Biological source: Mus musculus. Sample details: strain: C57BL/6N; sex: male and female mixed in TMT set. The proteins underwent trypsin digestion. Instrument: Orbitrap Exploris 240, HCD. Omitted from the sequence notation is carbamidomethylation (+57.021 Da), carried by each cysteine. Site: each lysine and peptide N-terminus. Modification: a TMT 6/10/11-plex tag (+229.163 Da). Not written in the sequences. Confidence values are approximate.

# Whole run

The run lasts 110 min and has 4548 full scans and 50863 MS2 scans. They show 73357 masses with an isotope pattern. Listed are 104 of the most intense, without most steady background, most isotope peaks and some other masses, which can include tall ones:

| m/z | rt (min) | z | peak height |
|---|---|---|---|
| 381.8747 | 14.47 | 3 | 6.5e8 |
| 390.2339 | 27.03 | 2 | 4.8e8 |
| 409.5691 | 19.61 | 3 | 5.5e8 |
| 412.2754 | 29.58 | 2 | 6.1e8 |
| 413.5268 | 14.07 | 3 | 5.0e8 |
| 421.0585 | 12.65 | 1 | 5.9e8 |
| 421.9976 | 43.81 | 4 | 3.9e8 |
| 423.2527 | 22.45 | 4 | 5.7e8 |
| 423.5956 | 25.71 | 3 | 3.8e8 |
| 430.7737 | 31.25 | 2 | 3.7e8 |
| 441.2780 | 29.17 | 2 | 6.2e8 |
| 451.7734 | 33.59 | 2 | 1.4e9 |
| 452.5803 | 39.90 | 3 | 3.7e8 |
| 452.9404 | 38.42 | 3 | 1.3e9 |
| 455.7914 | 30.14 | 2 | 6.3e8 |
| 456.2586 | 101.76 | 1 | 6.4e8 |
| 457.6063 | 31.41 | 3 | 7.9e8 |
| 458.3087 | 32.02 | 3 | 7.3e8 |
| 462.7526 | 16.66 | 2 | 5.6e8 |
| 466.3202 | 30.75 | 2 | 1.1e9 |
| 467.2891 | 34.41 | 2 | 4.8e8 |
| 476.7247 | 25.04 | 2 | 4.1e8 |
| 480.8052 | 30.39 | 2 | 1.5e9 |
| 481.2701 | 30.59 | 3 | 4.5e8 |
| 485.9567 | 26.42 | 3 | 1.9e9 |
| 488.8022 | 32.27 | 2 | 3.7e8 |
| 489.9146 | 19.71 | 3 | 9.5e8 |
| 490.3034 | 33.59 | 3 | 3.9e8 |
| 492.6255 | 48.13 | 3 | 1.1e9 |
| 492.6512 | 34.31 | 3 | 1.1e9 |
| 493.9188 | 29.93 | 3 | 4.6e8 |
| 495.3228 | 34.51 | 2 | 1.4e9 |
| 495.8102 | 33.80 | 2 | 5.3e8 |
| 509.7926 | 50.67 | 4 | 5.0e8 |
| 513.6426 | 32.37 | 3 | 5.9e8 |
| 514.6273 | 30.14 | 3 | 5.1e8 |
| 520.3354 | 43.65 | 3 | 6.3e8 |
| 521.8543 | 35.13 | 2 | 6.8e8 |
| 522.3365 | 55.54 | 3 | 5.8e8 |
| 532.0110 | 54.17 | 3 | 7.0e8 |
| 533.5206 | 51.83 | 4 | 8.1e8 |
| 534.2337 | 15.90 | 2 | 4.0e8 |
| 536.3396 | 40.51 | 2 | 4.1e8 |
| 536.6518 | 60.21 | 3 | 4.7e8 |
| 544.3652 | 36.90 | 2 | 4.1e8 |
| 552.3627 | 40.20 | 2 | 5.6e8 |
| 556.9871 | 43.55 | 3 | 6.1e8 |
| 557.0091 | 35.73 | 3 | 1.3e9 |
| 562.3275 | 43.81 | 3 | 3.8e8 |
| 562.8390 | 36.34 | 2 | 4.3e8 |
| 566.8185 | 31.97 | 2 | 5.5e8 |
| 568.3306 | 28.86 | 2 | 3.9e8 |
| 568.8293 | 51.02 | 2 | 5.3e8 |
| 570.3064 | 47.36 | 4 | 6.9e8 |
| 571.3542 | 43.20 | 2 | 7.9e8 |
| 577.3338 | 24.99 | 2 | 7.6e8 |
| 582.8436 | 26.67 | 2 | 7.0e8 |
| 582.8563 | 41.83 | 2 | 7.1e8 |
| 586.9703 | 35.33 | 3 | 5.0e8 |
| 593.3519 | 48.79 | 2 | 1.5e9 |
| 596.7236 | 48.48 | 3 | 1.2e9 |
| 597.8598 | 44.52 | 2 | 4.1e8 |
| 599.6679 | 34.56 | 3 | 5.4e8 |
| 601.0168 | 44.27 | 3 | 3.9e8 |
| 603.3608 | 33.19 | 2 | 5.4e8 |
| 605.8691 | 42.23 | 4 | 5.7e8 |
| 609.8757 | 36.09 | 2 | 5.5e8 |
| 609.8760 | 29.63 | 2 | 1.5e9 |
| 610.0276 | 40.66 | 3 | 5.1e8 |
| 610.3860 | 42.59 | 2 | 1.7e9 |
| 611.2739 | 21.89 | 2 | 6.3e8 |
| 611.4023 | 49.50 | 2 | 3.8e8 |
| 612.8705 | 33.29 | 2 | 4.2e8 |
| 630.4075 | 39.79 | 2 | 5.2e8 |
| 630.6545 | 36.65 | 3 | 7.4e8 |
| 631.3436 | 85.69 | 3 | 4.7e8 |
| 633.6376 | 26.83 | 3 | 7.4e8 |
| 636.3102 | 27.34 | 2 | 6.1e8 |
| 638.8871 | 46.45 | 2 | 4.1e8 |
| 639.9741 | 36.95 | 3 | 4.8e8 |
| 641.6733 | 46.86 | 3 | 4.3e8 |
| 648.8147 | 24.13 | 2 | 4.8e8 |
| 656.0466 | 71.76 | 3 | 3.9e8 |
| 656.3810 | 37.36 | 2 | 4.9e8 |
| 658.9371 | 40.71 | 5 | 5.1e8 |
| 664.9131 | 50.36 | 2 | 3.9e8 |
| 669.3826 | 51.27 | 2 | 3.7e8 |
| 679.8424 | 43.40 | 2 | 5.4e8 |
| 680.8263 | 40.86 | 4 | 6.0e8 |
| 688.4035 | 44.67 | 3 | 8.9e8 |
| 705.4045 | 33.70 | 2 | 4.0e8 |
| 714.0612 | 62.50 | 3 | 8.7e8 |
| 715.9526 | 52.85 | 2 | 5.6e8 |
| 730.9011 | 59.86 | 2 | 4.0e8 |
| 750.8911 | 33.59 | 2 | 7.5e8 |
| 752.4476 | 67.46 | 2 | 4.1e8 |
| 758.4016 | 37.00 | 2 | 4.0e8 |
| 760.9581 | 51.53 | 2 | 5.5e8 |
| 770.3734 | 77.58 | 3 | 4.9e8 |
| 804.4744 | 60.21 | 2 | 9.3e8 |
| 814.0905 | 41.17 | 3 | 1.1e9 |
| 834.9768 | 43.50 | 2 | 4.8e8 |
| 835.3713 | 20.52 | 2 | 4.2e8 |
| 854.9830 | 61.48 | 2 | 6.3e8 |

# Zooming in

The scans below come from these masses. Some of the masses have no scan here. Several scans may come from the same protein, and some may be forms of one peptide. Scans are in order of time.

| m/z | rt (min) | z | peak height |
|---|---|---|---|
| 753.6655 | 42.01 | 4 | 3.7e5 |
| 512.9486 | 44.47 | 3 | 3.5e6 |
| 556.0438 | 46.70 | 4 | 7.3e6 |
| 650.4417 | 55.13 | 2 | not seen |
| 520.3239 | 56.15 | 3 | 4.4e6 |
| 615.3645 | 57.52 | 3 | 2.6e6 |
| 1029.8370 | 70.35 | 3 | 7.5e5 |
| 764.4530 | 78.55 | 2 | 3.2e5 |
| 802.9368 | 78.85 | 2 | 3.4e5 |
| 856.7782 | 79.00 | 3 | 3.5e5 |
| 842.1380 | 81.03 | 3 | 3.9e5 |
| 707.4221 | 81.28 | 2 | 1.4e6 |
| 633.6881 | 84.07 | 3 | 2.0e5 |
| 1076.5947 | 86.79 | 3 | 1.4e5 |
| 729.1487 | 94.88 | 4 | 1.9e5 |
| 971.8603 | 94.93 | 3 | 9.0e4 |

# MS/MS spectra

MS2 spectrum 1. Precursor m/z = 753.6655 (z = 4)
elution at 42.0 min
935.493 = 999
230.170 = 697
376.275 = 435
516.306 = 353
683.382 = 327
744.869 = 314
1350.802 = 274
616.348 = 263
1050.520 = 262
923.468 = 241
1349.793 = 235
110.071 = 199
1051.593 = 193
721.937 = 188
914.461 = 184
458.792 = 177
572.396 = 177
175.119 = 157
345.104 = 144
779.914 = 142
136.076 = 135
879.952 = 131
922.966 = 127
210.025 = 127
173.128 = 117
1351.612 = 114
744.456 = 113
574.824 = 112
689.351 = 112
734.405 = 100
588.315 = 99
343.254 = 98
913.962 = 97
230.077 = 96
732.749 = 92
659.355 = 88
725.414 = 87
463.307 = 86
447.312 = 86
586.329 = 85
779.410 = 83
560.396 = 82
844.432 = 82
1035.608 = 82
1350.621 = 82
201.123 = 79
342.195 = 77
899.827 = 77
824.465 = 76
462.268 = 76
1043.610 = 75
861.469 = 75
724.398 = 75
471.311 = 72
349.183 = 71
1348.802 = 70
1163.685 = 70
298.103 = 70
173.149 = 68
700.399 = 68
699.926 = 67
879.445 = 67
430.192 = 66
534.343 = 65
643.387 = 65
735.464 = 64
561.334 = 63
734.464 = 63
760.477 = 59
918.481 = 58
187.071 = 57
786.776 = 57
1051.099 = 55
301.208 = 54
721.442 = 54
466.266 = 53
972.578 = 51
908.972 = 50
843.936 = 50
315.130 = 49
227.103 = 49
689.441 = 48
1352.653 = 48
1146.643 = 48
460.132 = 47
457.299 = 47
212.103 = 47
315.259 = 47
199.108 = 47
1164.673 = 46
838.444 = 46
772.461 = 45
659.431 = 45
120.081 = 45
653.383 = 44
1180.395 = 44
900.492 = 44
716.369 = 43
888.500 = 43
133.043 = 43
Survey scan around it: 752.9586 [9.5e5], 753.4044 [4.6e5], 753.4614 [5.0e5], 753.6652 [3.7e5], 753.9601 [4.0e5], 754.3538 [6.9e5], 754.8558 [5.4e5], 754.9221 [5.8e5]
Ion assignments: no assignments
Sequence: no peptide assigned

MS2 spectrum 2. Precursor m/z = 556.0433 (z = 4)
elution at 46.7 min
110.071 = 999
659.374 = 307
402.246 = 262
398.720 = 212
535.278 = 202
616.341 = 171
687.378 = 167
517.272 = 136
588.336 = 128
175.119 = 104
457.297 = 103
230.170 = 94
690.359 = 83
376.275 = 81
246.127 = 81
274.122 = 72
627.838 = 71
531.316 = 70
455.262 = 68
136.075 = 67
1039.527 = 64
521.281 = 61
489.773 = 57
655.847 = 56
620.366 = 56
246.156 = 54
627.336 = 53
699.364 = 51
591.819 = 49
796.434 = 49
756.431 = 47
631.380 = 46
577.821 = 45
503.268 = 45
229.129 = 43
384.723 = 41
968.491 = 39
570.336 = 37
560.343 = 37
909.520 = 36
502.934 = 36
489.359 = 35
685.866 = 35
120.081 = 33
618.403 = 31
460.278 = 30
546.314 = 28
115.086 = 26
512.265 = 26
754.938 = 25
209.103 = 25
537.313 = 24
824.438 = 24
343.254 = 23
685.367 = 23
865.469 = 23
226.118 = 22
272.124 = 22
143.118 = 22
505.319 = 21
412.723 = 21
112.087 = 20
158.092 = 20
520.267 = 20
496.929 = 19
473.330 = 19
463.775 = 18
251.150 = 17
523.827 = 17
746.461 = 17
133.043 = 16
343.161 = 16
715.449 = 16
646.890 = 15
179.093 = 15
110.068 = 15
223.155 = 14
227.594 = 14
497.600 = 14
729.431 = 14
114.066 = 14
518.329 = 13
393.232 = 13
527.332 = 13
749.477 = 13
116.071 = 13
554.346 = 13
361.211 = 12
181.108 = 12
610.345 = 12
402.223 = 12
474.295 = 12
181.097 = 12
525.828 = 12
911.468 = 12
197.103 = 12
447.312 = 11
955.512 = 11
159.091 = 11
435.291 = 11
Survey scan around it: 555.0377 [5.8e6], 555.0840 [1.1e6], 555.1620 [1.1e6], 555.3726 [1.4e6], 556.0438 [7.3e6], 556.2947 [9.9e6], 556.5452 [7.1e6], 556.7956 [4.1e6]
Ion assignments:
| m/z | ion |
|---|---|
| 110.071 | immonium H |
| 112.087 | immonium R-NH3 |
| 133.043 | immonium C(cam) |
| 158.092 | y1-NH3 |
| 175.119 | y1 |
| 181.108 | internal AH-CO |
| 209.103 | internal AH |
| 223.155 | internal HL-CO |
| 229.129 | y2-NH3 |
| 230.170 | tag ion |
| 246.127 | internal LC-CO |
| 246.156 | y2 |
| 251.150 | internal HL |
| 274.122 | internal LC |
| 343.254 | b1 |
| 398.720 | b5++ |
| 402.246 | y4 |
| 455.262 | b6++ |
| 457.297 | b2 |
| 512.265 | b12+++ |
| 535.278 | b7++ |
| 560.343 | a3 |
| 588.336 | b3 |
| 591.819 | b8++ |
| 627.336 | b9++ |
| 627.838 | b9++ M+1 |
| 631.380 | a4 |
| 655.847 | b10++ |
| 659.374 | b4 |
| 690.359 | b11-H2O++ |
| 699.364 | b11++ |
| 796.434 | b5 |
| 909.520 | b6 |
Sequence: INMAHLCIAGSHAVNGVAR at M+1 - 0.90
Protein: Glycogen phosphorylase, muscle form (Pygm, Q9WUB3)

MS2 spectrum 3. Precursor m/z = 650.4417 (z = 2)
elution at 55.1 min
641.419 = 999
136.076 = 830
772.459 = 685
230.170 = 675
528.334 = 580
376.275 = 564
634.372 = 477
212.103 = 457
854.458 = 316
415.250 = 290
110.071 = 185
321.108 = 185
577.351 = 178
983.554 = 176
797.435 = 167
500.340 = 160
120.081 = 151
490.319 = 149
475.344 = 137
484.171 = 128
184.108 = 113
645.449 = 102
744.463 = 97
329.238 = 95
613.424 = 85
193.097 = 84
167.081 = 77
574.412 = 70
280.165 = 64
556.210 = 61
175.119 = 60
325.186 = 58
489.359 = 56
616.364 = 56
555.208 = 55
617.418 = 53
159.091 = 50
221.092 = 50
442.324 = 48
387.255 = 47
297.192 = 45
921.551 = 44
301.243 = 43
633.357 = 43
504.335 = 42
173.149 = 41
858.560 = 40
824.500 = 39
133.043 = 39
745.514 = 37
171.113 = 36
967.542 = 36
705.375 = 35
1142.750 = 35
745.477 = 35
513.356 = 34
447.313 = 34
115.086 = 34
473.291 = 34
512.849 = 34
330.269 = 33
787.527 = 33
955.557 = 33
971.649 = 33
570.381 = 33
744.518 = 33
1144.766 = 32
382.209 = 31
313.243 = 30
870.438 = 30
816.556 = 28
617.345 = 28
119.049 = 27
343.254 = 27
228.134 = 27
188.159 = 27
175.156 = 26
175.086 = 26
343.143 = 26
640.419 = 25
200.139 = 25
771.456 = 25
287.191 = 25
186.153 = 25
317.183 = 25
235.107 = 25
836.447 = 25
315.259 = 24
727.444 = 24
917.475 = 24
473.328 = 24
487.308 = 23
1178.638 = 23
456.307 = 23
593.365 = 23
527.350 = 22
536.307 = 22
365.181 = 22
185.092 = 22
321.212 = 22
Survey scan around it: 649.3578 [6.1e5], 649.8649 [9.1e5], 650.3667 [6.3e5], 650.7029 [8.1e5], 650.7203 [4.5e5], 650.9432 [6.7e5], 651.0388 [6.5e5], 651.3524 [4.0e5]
Ion assignments:
| m/z | ion |
|---|---|
| 230.170 | tag ion |
| 301.243 | a1 |
| 329.238 | b1 |
| 376.275 | y1 |
| 442.324 | b2 |
| 447.313 | y2 |
| 513.356 | b3 |
| 570.381 | b4 |
| 617.418 | y4 |
| 787.527 | y6 |
| 858.560 | y7 |
| 971.649 | y8 |
Sequence: VIAGIGLAK - 0.85
Protein: E3 ubiquitin-protein ligase NEDD4 (Nedd4, P46935)

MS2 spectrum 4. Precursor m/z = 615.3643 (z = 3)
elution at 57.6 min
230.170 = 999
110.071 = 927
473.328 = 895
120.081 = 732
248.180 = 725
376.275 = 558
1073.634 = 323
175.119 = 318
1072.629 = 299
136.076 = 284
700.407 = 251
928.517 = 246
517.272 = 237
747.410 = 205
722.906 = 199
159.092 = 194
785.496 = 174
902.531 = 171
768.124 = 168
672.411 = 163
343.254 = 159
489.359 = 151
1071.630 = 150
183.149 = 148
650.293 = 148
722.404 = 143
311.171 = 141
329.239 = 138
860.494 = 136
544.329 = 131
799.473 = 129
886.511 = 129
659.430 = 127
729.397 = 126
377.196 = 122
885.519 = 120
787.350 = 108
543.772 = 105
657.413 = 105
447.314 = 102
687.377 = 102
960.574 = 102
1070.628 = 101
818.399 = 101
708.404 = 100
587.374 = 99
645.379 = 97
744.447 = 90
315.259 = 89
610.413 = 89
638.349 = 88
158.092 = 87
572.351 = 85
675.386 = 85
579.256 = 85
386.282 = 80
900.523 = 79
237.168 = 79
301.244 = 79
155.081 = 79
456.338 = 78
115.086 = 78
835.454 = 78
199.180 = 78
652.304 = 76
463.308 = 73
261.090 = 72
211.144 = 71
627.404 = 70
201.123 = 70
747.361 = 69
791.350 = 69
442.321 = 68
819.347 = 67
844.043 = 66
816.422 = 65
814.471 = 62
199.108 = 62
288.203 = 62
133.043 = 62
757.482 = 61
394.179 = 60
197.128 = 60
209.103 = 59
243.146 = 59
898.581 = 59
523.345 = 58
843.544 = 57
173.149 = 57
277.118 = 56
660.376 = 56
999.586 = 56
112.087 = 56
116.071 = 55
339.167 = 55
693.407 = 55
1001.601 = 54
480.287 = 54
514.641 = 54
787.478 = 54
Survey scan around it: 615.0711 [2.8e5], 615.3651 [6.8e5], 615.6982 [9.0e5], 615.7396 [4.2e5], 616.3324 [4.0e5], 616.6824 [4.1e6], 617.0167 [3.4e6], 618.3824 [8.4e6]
Ion assignments:
| m/z | ion |
|---|---|
| 230.170 | tag ion |
| 237.168 | y2++ |
| 376.275 | y1 |
| 473.328 | y2 |
| 660.376 | b4 |
| 675.386 | y4 |
| 729.397 | b5-H2O |
| 747.410 | b5 |
| 860.494 | b6 |
| 885.519 | y6 |
Sequence: SLETSLVPLSDPK - 0.98
Protein: Galactokinase (Galk1, Q9R0N0)
Further peaks fit a co-eluting peptide: VLTEIIASR, charge 2, m/z 615.88; its peaks: y1 175.119, b2 442.321, b4 672.411, b5 785.496, b6 898.581, y8 902.531

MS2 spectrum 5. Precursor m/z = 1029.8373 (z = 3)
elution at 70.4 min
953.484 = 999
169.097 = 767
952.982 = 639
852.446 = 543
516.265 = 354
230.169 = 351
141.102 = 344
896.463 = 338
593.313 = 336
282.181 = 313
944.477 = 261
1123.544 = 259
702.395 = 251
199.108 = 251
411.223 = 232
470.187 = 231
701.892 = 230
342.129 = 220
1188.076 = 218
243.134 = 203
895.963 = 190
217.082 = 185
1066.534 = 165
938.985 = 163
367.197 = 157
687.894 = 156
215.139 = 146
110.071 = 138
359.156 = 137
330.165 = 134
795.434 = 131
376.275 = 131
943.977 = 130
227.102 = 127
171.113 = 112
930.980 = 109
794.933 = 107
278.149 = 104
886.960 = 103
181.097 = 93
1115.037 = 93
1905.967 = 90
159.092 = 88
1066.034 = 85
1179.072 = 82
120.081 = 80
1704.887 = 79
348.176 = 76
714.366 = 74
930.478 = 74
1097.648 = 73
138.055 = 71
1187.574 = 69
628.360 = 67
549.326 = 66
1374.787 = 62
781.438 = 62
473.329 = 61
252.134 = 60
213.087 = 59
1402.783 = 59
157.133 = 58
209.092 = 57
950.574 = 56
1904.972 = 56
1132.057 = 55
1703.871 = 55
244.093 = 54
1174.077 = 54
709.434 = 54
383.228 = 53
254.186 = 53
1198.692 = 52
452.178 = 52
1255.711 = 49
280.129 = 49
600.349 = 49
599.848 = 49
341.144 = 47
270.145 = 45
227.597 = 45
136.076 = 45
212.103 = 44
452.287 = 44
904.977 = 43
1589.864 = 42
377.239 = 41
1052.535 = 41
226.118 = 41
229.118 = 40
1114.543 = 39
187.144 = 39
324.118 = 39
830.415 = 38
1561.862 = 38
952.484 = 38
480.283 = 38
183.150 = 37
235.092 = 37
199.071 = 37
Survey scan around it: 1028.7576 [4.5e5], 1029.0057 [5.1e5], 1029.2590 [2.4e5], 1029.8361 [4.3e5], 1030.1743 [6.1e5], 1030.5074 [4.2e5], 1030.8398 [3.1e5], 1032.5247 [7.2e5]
Ion assignments:
| m/z | ion |
|---|---|
| 120.081 | immonium F |
| 159.092 | immonium W |
| 217.082 | y2-H2O |
| 230.169 | tag ion |
| 235.092 | y2 |
| 252.134 | internal TPA-H2O |
| 270.145 | internal TPA |
| 282.181 | internal PAI |
| 324.118 | internal PED-H2O |
| 330.165 | y3-H2O |
| 341.144 | internal NPE |
| 342.129 | internal PED |
| 348.176 | y3 |
| 367.197 | internal PTPA |
| 377.239 | b1 |
| 383.228 | internal TPAI |
| 411.223 | internal PAIE |
| 470.187 | internal PEDQ |
| 480.283 | internal PTPAI |
| 516.265 | y5 |
| 549.326 | b5++ |
| 593.313 | b3 |
| 599.848 | b6++ |
| 600.349 | b6++ M+1 |
| 628.360 | b7++ |
| 701.892 | b8++ |
| 702.395 | b8++ M+1 |
| 714.366 | y7 |
| 794.933 | b9++ |
| 795.434 | b9++ M+1 |
| 852.446 | b10++ |
| 886.960 | b11-H2O++ |
| 895.963 | b11++ |
| 896.463 | b11++ M+1 |
| 943.977 | b12-H2O++ |
| 944.477 | b12-NH3++ |
| 950.574 | b4 |
| 952.982 | b12++ |
| 953.484 | b12++ M+1 |
| 1066.034 | b14++ |
| 1066.534 | b14++ M+1 |
| 1097.648 | b5 |
| 1114.543 | b15-H2O++ |
| 1115.037 | b15-NH3++ |
| 1123.544 | b15++ |
| 1179.072 | b16-NH3++ |
| 1187.574 | b16++ |
| 1198.692 | b6 |
| 1255.711 | b7 |
| 1374.787 | a8 |
| 1402.783 | b8 |
| 1703.871 | b10 |
| 1704.887 | b10 M+1 |
| 1904.972 | b12 |
| 1905.967 | b12 M+1 |
Sequence: FTDKFTGFWDSNPEDQPTPAIES - 0.99
Protein: Apolipoprotein C-III (Apoc3, P33622)

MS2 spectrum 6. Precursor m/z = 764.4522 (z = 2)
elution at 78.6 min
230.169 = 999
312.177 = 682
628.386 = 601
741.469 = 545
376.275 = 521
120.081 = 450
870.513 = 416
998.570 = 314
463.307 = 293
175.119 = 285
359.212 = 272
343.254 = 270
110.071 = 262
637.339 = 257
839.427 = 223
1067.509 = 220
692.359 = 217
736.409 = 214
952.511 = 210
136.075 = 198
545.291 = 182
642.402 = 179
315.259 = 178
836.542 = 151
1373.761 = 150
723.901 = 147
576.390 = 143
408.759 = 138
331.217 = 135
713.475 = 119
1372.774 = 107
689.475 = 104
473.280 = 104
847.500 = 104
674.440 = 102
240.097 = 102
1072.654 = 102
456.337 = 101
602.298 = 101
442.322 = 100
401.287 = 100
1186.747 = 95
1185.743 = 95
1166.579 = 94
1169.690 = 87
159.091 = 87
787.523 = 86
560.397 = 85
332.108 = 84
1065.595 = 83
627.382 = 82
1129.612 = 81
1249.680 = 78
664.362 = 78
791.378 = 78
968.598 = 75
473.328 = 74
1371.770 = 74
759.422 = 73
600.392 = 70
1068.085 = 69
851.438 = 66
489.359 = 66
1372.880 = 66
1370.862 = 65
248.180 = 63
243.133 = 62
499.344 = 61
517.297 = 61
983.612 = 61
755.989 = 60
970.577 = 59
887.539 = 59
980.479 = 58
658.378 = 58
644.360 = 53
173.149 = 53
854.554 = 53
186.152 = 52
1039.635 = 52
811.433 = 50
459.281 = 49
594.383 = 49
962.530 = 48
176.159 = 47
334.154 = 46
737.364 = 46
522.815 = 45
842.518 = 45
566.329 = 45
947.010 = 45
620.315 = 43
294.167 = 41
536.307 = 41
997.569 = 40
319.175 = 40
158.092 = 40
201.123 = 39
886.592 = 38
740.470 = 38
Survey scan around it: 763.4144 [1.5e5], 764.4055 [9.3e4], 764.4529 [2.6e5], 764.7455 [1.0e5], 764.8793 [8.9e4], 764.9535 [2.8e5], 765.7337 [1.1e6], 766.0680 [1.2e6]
Ion assignments:
| m/z | ion |
|---|---|
| 120.081 | immonium F |
| 159.091 | immonium W |
| 230.169 | tag ion |
| 331.217 | a1 |
| 359.212 | b1 |
| 376.275 | y1 |
| 463.307 | y2 |
| 517.297 | a2 |
| 545.291 | b2 |
| 576.390 | y3 |
| 664.362 | a3 |
| 689.475 | y4 |
| 692.359 | b3 |
| 811.433 | a4 |
| 836.542 | y5 |
| 839.427 | b4 |
| 952.511 | b5 |
| 983.612 | y6 |
| 1065.595 | b6 |
| 1169.690 | y7 |
Sequence: EWFFLISK - 0.90 or EWFFLLSK - 0.10
The sequence fits with Ile and with Leu.
Protein: E3 ubiquitin-protein ligase NEDD4 (Nedd4, P46935) (or a close relative)

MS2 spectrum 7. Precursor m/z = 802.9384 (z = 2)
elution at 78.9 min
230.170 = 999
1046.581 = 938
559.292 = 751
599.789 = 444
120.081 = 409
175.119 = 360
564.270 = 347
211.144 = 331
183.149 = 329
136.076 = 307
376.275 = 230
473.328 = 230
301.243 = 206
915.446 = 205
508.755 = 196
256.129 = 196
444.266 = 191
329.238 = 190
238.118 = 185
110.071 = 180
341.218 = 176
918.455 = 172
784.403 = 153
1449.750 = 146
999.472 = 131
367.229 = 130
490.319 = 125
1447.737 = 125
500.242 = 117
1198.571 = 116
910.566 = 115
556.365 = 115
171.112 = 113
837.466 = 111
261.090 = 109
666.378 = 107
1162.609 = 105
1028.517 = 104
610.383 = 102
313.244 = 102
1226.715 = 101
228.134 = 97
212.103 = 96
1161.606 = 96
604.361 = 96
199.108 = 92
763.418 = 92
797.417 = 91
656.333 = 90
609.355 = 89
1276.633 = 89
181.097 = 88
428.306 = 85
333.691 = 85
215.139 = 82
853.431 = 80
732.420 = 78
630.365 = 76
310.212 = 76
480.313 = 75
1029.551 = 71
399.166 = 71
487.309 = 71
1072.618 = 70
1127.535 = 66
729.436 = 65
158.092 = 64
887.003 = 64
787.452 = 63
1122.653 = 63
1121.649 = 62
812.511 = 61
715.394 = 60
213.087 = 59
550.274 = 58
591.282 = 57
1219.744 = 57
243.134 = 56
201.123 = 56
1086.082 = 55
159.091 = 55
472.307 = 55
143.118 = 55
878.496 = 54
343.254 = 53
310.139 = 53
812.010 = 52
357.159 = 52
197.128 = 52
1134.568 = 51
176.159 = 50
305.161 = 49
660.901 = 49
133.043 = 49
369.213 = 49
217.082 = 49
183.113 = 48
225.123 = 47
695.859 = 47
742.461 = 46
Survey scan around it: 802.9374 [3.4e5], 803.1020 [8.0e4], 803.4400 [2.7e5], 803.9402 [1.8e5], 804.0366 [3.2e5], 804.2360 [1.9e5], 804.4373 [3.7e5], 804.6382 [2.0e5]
Ion assignments:
| m/z | ion |
|---|---|
| 120.081 | immonium F |
| 158.092 | y1-NH3 |
| 175.119 | y1 |
| 230.170 | tag ion |
| 301.243 | a1 |
| 305.161 | y2-NH3 |
| 329.238 | b1 |
| 357.159 | internal PAGM |
| 444.266 | b2 |
| 559.292 | b3 |
| 784.403 | b6 |
| 878.496 | y8 |
| 915.446 | b7 |
| 1029.551 | y10-NH3 |
| 1046.581 | y10 |
| 1161.606 | y11 |
| 1162.609 | y11 M+1 |
| 1276.633 | y12 |
Sequence: VDDPAGMLLAAFR - 0.99
Protein: Tapasin (Tapbp, Q9R233)
Further peaks fit a co-eluting peptide: VVQCSDLGLDKVPWDFPPDTTLLDLQNNK, charge 5, m/z 803.83; its peaks: y1 376.275, b2 428.306, y2 490.319, b3 556.365, y3 604.361, y4 732.420, b6 918.455

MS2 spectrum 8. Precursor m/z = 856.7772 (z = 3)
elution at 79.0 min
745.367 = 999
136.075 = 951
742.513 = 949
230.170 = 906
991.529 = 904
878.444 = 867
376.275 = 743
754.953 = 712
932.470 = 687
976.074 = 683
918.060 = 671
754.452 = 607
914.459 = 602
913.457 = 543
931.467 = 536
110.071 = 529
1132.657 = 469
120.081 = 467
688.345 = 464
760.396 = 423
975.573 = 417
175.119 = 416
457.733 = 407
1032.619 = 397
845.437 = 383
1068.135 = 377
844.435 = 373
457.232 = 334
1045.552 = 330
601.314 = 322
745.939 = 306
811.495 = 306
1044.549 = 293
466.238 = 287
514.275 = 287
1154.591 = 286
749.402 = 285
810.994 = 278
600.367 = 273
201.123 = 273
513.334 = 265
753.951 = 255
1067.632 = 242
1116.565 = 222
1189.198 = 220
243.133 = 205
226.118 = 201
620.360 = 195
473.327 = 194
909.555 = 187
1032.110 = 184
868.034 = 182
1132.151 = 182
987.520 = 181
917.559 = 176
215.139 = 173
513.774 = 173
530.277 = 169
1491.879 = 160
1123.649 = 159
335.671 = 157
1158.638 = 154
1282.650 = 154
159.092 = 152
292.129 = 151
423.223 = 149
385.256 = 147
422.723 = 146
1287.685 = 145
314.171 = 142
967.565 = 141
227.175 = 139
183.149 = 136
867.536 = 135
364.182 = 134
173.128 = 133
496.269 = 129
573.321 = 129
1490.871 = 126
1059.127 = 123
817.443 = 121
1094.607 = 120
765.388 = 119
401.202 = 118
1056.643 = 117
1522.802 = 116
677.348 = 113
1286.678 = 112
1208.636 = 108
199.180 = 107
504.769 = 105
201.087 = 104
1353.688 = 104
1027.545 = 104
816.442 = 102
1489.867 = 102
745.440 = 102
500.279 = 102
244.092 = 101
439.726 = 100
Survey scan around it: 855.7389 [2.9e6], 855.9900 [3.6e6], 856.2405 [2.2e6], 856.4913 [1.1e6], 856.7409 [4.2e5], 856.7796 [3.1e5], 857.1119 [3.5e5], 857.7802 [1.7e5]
Ion assignments:
| m/z | ion |
|---|---|
| 110.071 | immonium H |
| 136.075 | immonium Y |
| 230.170 | tag ion |
| 376.275 | y1 |
| 513.334 | y2 |
| 600.367 | y3 |
| 620.360 | b3 |
| 749.402 | b4 |
| 760.396 | y4 |
| 878.444 | b5 |
| 987.520 | y6 |
| 991.529 | b6 |
| 1116.565 | y7 |
| 1154.591 | b7 |
| 1282.650 | b8 |
| 1286.678 | y9 |
| 1287.685 | y9 M+1 |
| 1353.688 | b9 |
Sequence: YNLEELYQAVENLCSHK - 0.99
Protein: Cullin-4A (Cul4a, Q3TCH7) (or a close relative)
Further peaks fit a co-eluting peptide: EGNASGVSLLEALDTILPPTRPTDKPLR, charge 4, m/z 855.49; its peaks: y1 175.119, y3 385.256, b3 530.277, b4 601.314, b5 688.345, y4 742.513, b6 745.367, b7 844.435, b8 931.467, b9 1044.549

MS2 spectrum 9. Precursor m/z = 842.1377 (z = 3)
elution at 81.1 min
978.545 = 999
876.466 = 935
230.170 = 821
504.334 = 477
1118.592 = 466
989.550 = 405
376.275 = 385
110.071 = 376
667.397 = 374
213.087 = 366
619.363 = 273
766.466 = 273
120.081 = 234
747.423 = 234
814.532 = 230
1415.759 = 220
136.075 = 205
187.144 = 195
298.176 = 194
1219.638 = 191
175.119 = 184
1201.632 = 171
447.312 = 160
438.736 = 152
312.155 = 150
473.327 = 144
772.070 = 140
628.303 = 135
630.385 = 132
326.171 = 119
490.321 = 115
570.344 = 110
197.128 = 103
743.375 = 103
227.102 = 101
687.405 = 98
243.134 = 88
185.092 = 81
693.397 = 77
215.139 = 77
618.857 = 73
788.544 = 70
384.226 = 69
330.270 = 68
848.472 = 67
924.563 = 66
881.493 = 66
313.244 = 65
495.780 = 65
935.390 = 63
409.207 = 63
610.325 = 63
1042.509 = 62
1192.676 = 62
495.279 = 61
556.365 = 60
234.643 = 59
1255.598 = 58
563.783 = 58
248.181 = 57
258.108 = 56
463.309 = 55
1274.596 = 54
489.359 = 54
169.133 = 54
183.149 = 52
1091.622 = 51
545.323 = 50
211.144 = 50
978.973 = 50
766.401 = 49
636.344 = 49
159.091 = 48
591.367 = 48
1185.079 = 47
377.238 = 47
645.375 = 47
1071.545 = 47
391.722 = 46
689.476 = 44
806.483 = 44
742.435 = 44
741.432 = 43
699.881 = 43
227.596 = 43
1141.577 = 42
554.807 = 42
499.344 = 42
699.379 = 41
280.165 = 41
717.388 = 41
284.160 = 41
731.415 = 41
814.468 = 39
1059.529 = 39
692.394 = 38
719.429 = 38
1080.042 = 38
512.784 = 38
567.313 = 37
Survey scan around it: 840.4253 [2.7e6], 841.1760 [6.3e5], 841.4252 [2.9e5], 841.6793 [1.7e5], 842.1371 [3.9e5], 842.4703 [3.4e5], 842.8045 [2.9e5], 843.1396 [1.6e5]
Ion assignments:
| m/z | ion |
|---|---|
| 120.081 | immonium F |
| 136.075 | immonium Y |
| 183.149 | internal IP-CO |
| 185.092 | internal PD-CO |
| 187.144 | internal TI-CO |
| 197.128 | internal TI-H2O |
| 211.144 | internal IP |
| 213.087 | internal PD |
| 215.139 | internal TI |
| 230.170 | tag ion |
| 243.134 | internal LE |
| 258.108 | internal EQ |
| 312.155 | internal PDV |
| 326.171 | internal IPD |
| 376.275 | y1 |
| 377.238 | b1 |
| 447.312 | y2 |
| 490.321 | b2 |
| 504.334 | y3 |
| 591.367 | a3 |
| 619.363 | b3 |
| 667.397 | y4 |
| 719.429 | a4 |
| 747.423 | b4 |
| 766.466 | y5 |
| 848.472 | a5 |
| 876.466 | b5 |
| 881.493 | y6 |
| 978.545 | y7 |
| 989.550 | b6 |
| 1091.622 | y8 |
| 1118.592 | b7 |
| 1192.676 | y9 |
| 1201.632 | b8-H2O |
| 1219.638 | b8 |
| 1415.759 | b10-H2O |
Sequence: FLEQELETITIPDVYGAK - 0.99
Protein: Phospholipid transfer protein (Pltp, P55065)

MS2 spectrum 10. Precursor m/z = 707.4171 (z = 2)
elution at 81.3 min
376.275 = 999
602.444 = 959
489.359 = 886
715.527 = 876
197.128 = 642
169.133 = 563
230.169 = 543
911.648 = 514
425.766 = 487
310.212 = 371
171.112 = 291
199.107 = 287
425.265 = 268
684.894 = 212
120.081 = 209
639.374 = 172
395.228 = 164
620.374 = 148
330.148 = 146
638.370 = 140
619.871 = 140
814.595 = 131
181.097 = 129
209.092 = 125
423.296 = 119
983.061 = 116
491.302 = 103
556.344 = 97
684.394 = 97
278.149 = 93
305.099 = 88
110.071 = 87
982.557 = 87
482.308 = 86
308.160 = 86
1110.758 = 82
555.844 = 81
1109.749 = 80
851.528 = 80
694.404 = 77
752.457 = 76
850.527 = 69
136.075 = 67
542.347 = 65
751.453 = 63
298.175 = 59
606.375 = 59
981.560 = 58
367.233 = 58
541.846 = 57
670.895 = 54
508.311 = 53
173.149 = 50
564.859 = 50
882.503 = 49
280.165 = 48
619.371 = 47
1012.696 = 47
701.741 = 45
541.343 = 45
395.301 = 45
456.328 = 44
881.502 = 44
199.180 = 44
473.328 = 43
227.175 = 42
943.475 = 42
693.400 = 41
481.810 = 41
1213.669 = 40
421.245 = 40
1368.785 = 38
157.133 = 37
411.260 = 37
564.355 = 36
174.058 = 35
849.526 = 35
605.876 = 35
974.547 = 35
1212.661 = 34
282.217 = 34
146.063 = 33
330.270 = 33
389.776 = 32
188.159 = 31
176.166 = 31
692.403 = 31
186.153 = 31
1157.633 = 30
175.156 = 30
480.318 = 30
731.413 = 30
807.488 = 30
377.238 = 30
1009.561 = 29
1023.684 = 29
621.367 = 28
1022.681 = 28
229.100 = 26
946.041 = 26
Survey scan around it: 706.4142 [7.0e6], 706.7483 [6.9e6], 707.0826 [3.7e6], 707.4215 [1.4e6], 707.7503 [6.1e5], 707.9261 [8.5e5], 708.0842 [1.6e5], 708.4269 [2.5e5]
Ion assignments: no assignments
Sequence: unidentified

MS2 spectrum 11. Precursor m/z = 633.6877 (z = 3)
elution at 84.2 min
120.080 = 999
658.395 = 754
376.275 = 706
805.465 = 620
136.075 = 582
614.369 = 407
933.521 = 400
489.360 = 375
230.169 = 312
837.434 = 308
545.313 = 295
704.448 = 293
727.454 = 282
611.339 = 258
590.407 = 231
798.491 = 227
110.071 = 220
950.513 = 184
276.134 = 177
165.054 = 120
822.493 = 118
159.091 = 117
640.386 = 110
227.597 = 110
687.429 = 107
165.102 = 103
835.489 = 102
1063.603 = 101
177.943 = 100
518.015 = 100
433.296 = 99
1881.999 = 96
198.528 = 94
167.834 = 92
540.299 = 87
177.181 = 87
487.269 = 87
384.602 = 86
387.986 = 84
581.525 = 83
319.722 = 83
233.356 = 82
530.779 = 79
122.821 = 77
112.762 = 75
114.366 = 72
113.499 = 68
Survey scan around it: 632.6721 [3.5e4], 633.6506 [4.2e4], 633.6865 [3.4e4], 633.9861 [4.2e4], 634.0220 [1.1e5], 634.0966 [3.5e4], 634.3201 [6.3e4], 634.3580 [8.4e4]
Ion assignments:
| m/z | ion |
|---|---|
| 120.080 | immonium F |
| 230.169 | tag ion |
| 276.134 | internal FQ |
| 376.275 | y1 |
| 489.360 | y2 |
| 545.313 | b3 |
| 590.407 | y3 |
| 640.386 | b4-H2O |
| 658.395 | b4 |
| 687.429 | y4-NH3 |
| 704.448 | y4 |
| 805.465 | b5 |
| 835.489 | y5 |
| 933.521 | b6 |
Sequence: VDTIFQMMNTLK - 0.99
Protein: Caspase-1 (Casp1, P29452)

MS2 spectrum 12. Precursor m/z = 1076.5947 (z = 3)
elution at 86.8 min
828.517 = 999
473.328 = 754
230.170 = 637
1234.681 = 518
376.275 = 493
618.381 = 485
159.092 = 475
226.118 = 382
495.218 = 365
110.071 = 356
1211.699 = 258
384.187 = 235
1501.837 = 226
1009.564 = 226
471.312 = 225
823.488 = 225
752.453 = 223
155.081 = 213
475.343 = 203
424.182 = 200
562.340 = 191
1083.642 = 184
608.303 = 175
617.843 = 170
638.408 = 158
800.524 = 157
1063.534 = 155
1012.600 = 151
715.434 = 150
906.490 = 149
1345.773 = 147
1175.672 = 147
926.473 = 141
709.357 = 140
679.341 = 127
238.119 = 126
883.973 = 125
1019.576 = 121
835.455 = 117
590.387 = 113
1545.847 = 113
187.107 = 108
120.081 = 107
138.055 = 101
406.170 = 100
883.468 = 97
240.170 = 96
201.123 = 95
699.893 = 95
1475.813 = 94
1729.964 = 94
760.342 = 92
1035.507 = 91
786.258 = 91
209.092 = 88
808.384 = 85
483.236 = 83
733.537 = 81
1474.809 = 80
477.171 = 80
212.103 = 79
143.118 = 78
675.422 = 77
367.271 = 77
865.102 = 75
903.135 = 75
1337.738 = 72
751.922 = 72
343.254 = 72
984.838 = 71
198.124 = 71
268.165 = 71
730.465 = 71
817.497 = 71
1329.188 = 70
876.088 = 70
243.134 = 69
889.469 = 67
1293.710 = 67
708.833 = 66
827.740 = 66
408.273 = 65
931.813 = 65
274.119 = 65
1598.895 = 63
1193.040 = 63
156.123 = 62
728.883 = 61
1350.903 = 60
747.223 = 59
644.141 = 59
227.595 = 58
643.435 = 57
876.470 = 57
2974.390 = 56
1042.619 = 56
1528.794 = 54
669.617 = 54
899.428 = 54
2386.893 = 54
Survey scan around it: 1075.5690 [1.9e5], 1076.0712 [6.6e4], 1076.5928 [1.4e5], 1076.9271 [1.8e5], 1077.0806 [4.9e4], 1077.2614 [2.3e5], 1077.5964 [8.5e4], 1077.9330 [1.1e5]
Ion assignments:
| m/z | ion |
|---|---|
| 120.081 | immonium F |
| 159.092 | immonium W |
| 230.170 | tag ion |
| 268.165 | internal PGI |
| 343.254 | b1 |
| 376.275 | y1 |
| 384.187 | internal PSAQ |
| 471.312 | b2 |
| 475.343 | y2 |
| 483.236 | internal PQWA |
| 590.387 | a3 |
| 617.843 | y8++ |
| 618.381 | b3 |
| 638.408 | y3 |
| 715.434 | b4 |
| 752.453 | y4 |
| 760.342 | internal PQWANY |
| 800.524 | a5 |
| 823.488 | y5 |
| 828.517 | b5 |
| 1009.564 | y6 |
| 1012.600 | b7 |
| 1083.642 | b8 |
| 1211.699 | b9 |
| 1234.681 | y8 |
| 1501.837 | y11 |
Sequence: LQFPLPSAQWSLEPGIPQWANYVK - 0.99
Protein: Galactokinase (Galk1, Q9R0N0)

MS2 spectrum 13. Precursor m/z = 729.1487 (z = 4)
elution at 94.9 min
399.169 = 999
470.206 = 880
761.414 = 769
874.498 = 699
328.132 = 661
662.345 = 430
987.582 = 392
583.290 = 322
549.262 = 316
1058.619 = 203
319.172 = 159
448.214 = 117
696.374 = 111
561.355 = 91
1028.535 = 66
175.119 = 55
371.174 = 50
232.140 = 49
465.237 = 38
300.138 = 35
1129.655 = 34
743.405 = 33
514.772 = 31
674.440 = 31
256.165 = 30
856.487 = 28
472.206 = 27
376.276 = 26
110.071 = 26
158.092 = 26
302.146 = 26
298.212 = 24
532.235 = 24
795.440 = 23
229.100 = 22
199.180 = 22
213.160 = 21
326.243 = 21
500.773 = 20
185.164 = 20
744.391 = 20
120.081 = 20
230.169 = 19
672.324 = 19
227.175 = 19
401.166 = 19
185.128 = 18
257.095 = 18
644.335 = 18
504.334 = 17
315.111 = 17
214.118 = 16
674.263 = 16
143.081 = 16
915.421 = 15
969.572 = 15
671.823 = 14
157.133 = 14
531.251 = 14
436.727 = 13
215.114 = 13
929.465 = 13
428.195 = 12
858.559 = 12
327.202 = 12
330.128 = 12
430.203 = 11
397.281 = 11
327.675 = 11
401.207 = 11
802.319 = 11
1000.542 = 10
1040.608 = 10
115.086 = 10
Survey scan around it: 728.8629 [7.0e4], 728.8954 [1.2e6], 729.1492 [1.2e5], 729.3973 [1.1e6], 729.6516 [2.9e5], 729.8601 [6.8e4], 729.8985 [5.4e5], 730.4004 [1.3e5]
Ion assignments:
| m/z | ion |
|---|---|
| 110.071 | immonium H |
| 120.081 | immonium F |
| 230.169 | tag ion |
| 327.675 | b4++ |
| 376.276 | y1 |
| 401.207 | b5++ |
| 436.727 | b6++ |
| 465.237 | b7++ |
| 504.334 | y2 |
| 514.772 | b8++ |
| 561.355 | y3 |
| 671.823 | b11++ |
| 672.324 | b11++ M+1 |
| 674.440 | y4 |
| 858.559 | y6 |
| 915.421 | b15++ |
| 929.465 | b7 |
| 1000.542 | a8 |
| 1028.535 | b8 |
Sequence: AEHSFAGVPCGIMDQLIALLGQK - 0.90
Protein: Galactokinase (Galk1, Q9R0N0)

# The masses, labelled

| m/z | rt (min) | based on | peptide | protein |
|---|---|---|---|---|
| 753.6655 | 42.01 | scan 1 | no label | - |
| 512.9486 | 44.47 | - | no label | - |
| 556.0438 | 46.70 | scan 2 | INMAHLCIAGSHAVNGVAR at M+1 | Pygm |
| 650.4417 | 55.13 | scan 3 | VIAGIGLAK | Nedd4 |
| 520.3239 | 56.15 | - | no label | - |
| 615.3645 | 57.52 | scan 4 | SLETSLVPLSDPK | Galk1 |
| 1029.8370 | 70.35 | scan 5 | FTDKFTGFWDSNPEDQPTPAIES | Apoc3 |
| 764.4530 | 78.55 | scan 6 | EWFFLISK | Nedd4 (or a close relative) |
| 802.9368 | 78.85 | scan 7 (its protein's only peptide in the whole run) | VDDPAGMLLAAFR | Tapbp (rests on one peptide) |
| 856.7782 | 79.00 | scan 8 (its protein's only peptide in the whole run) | YNLEELYQAVENLCSHK | Cul4a (or a close relative) (rests on one peptide) |
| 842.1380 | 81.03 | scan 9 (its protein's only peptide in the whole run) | FLEQELETITIPDVYGAK | Pltp (rests on one peptide) |
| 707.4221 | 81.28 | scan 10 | no label | - |
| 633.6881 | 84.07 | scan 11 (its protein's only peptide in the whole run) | VDTIFQMMNTLK | Casp1 (rests on one peptide) |
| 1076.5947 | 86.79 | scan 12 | LQFPLPSAQWSLEPGIPQWANYVK | Galk1 |
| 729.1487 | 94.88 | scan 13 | AEHSFAGVPCGIMDQLIALLGQK | Galk1 |
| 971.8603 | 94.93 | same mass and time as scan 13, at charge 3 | AEHSFAGVPCGIMDQLIALLGQK | Galk1 |

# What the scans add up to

- Scans 3 and 6: 2 peptides of E3 ubiquitin-protein ligase NEDD4 (Nedd4, P46935). These scans cover residues 84-92 and 578-585 of its 887 residues. 1 of the peptides could also come from a close relative.
- Scans 4, 12 and 13: 3 peptides of Galactokinase (Galk1, Q9R0N0). These scans cover residues 88-111, 173-195 and 205-217 of its 392 residues.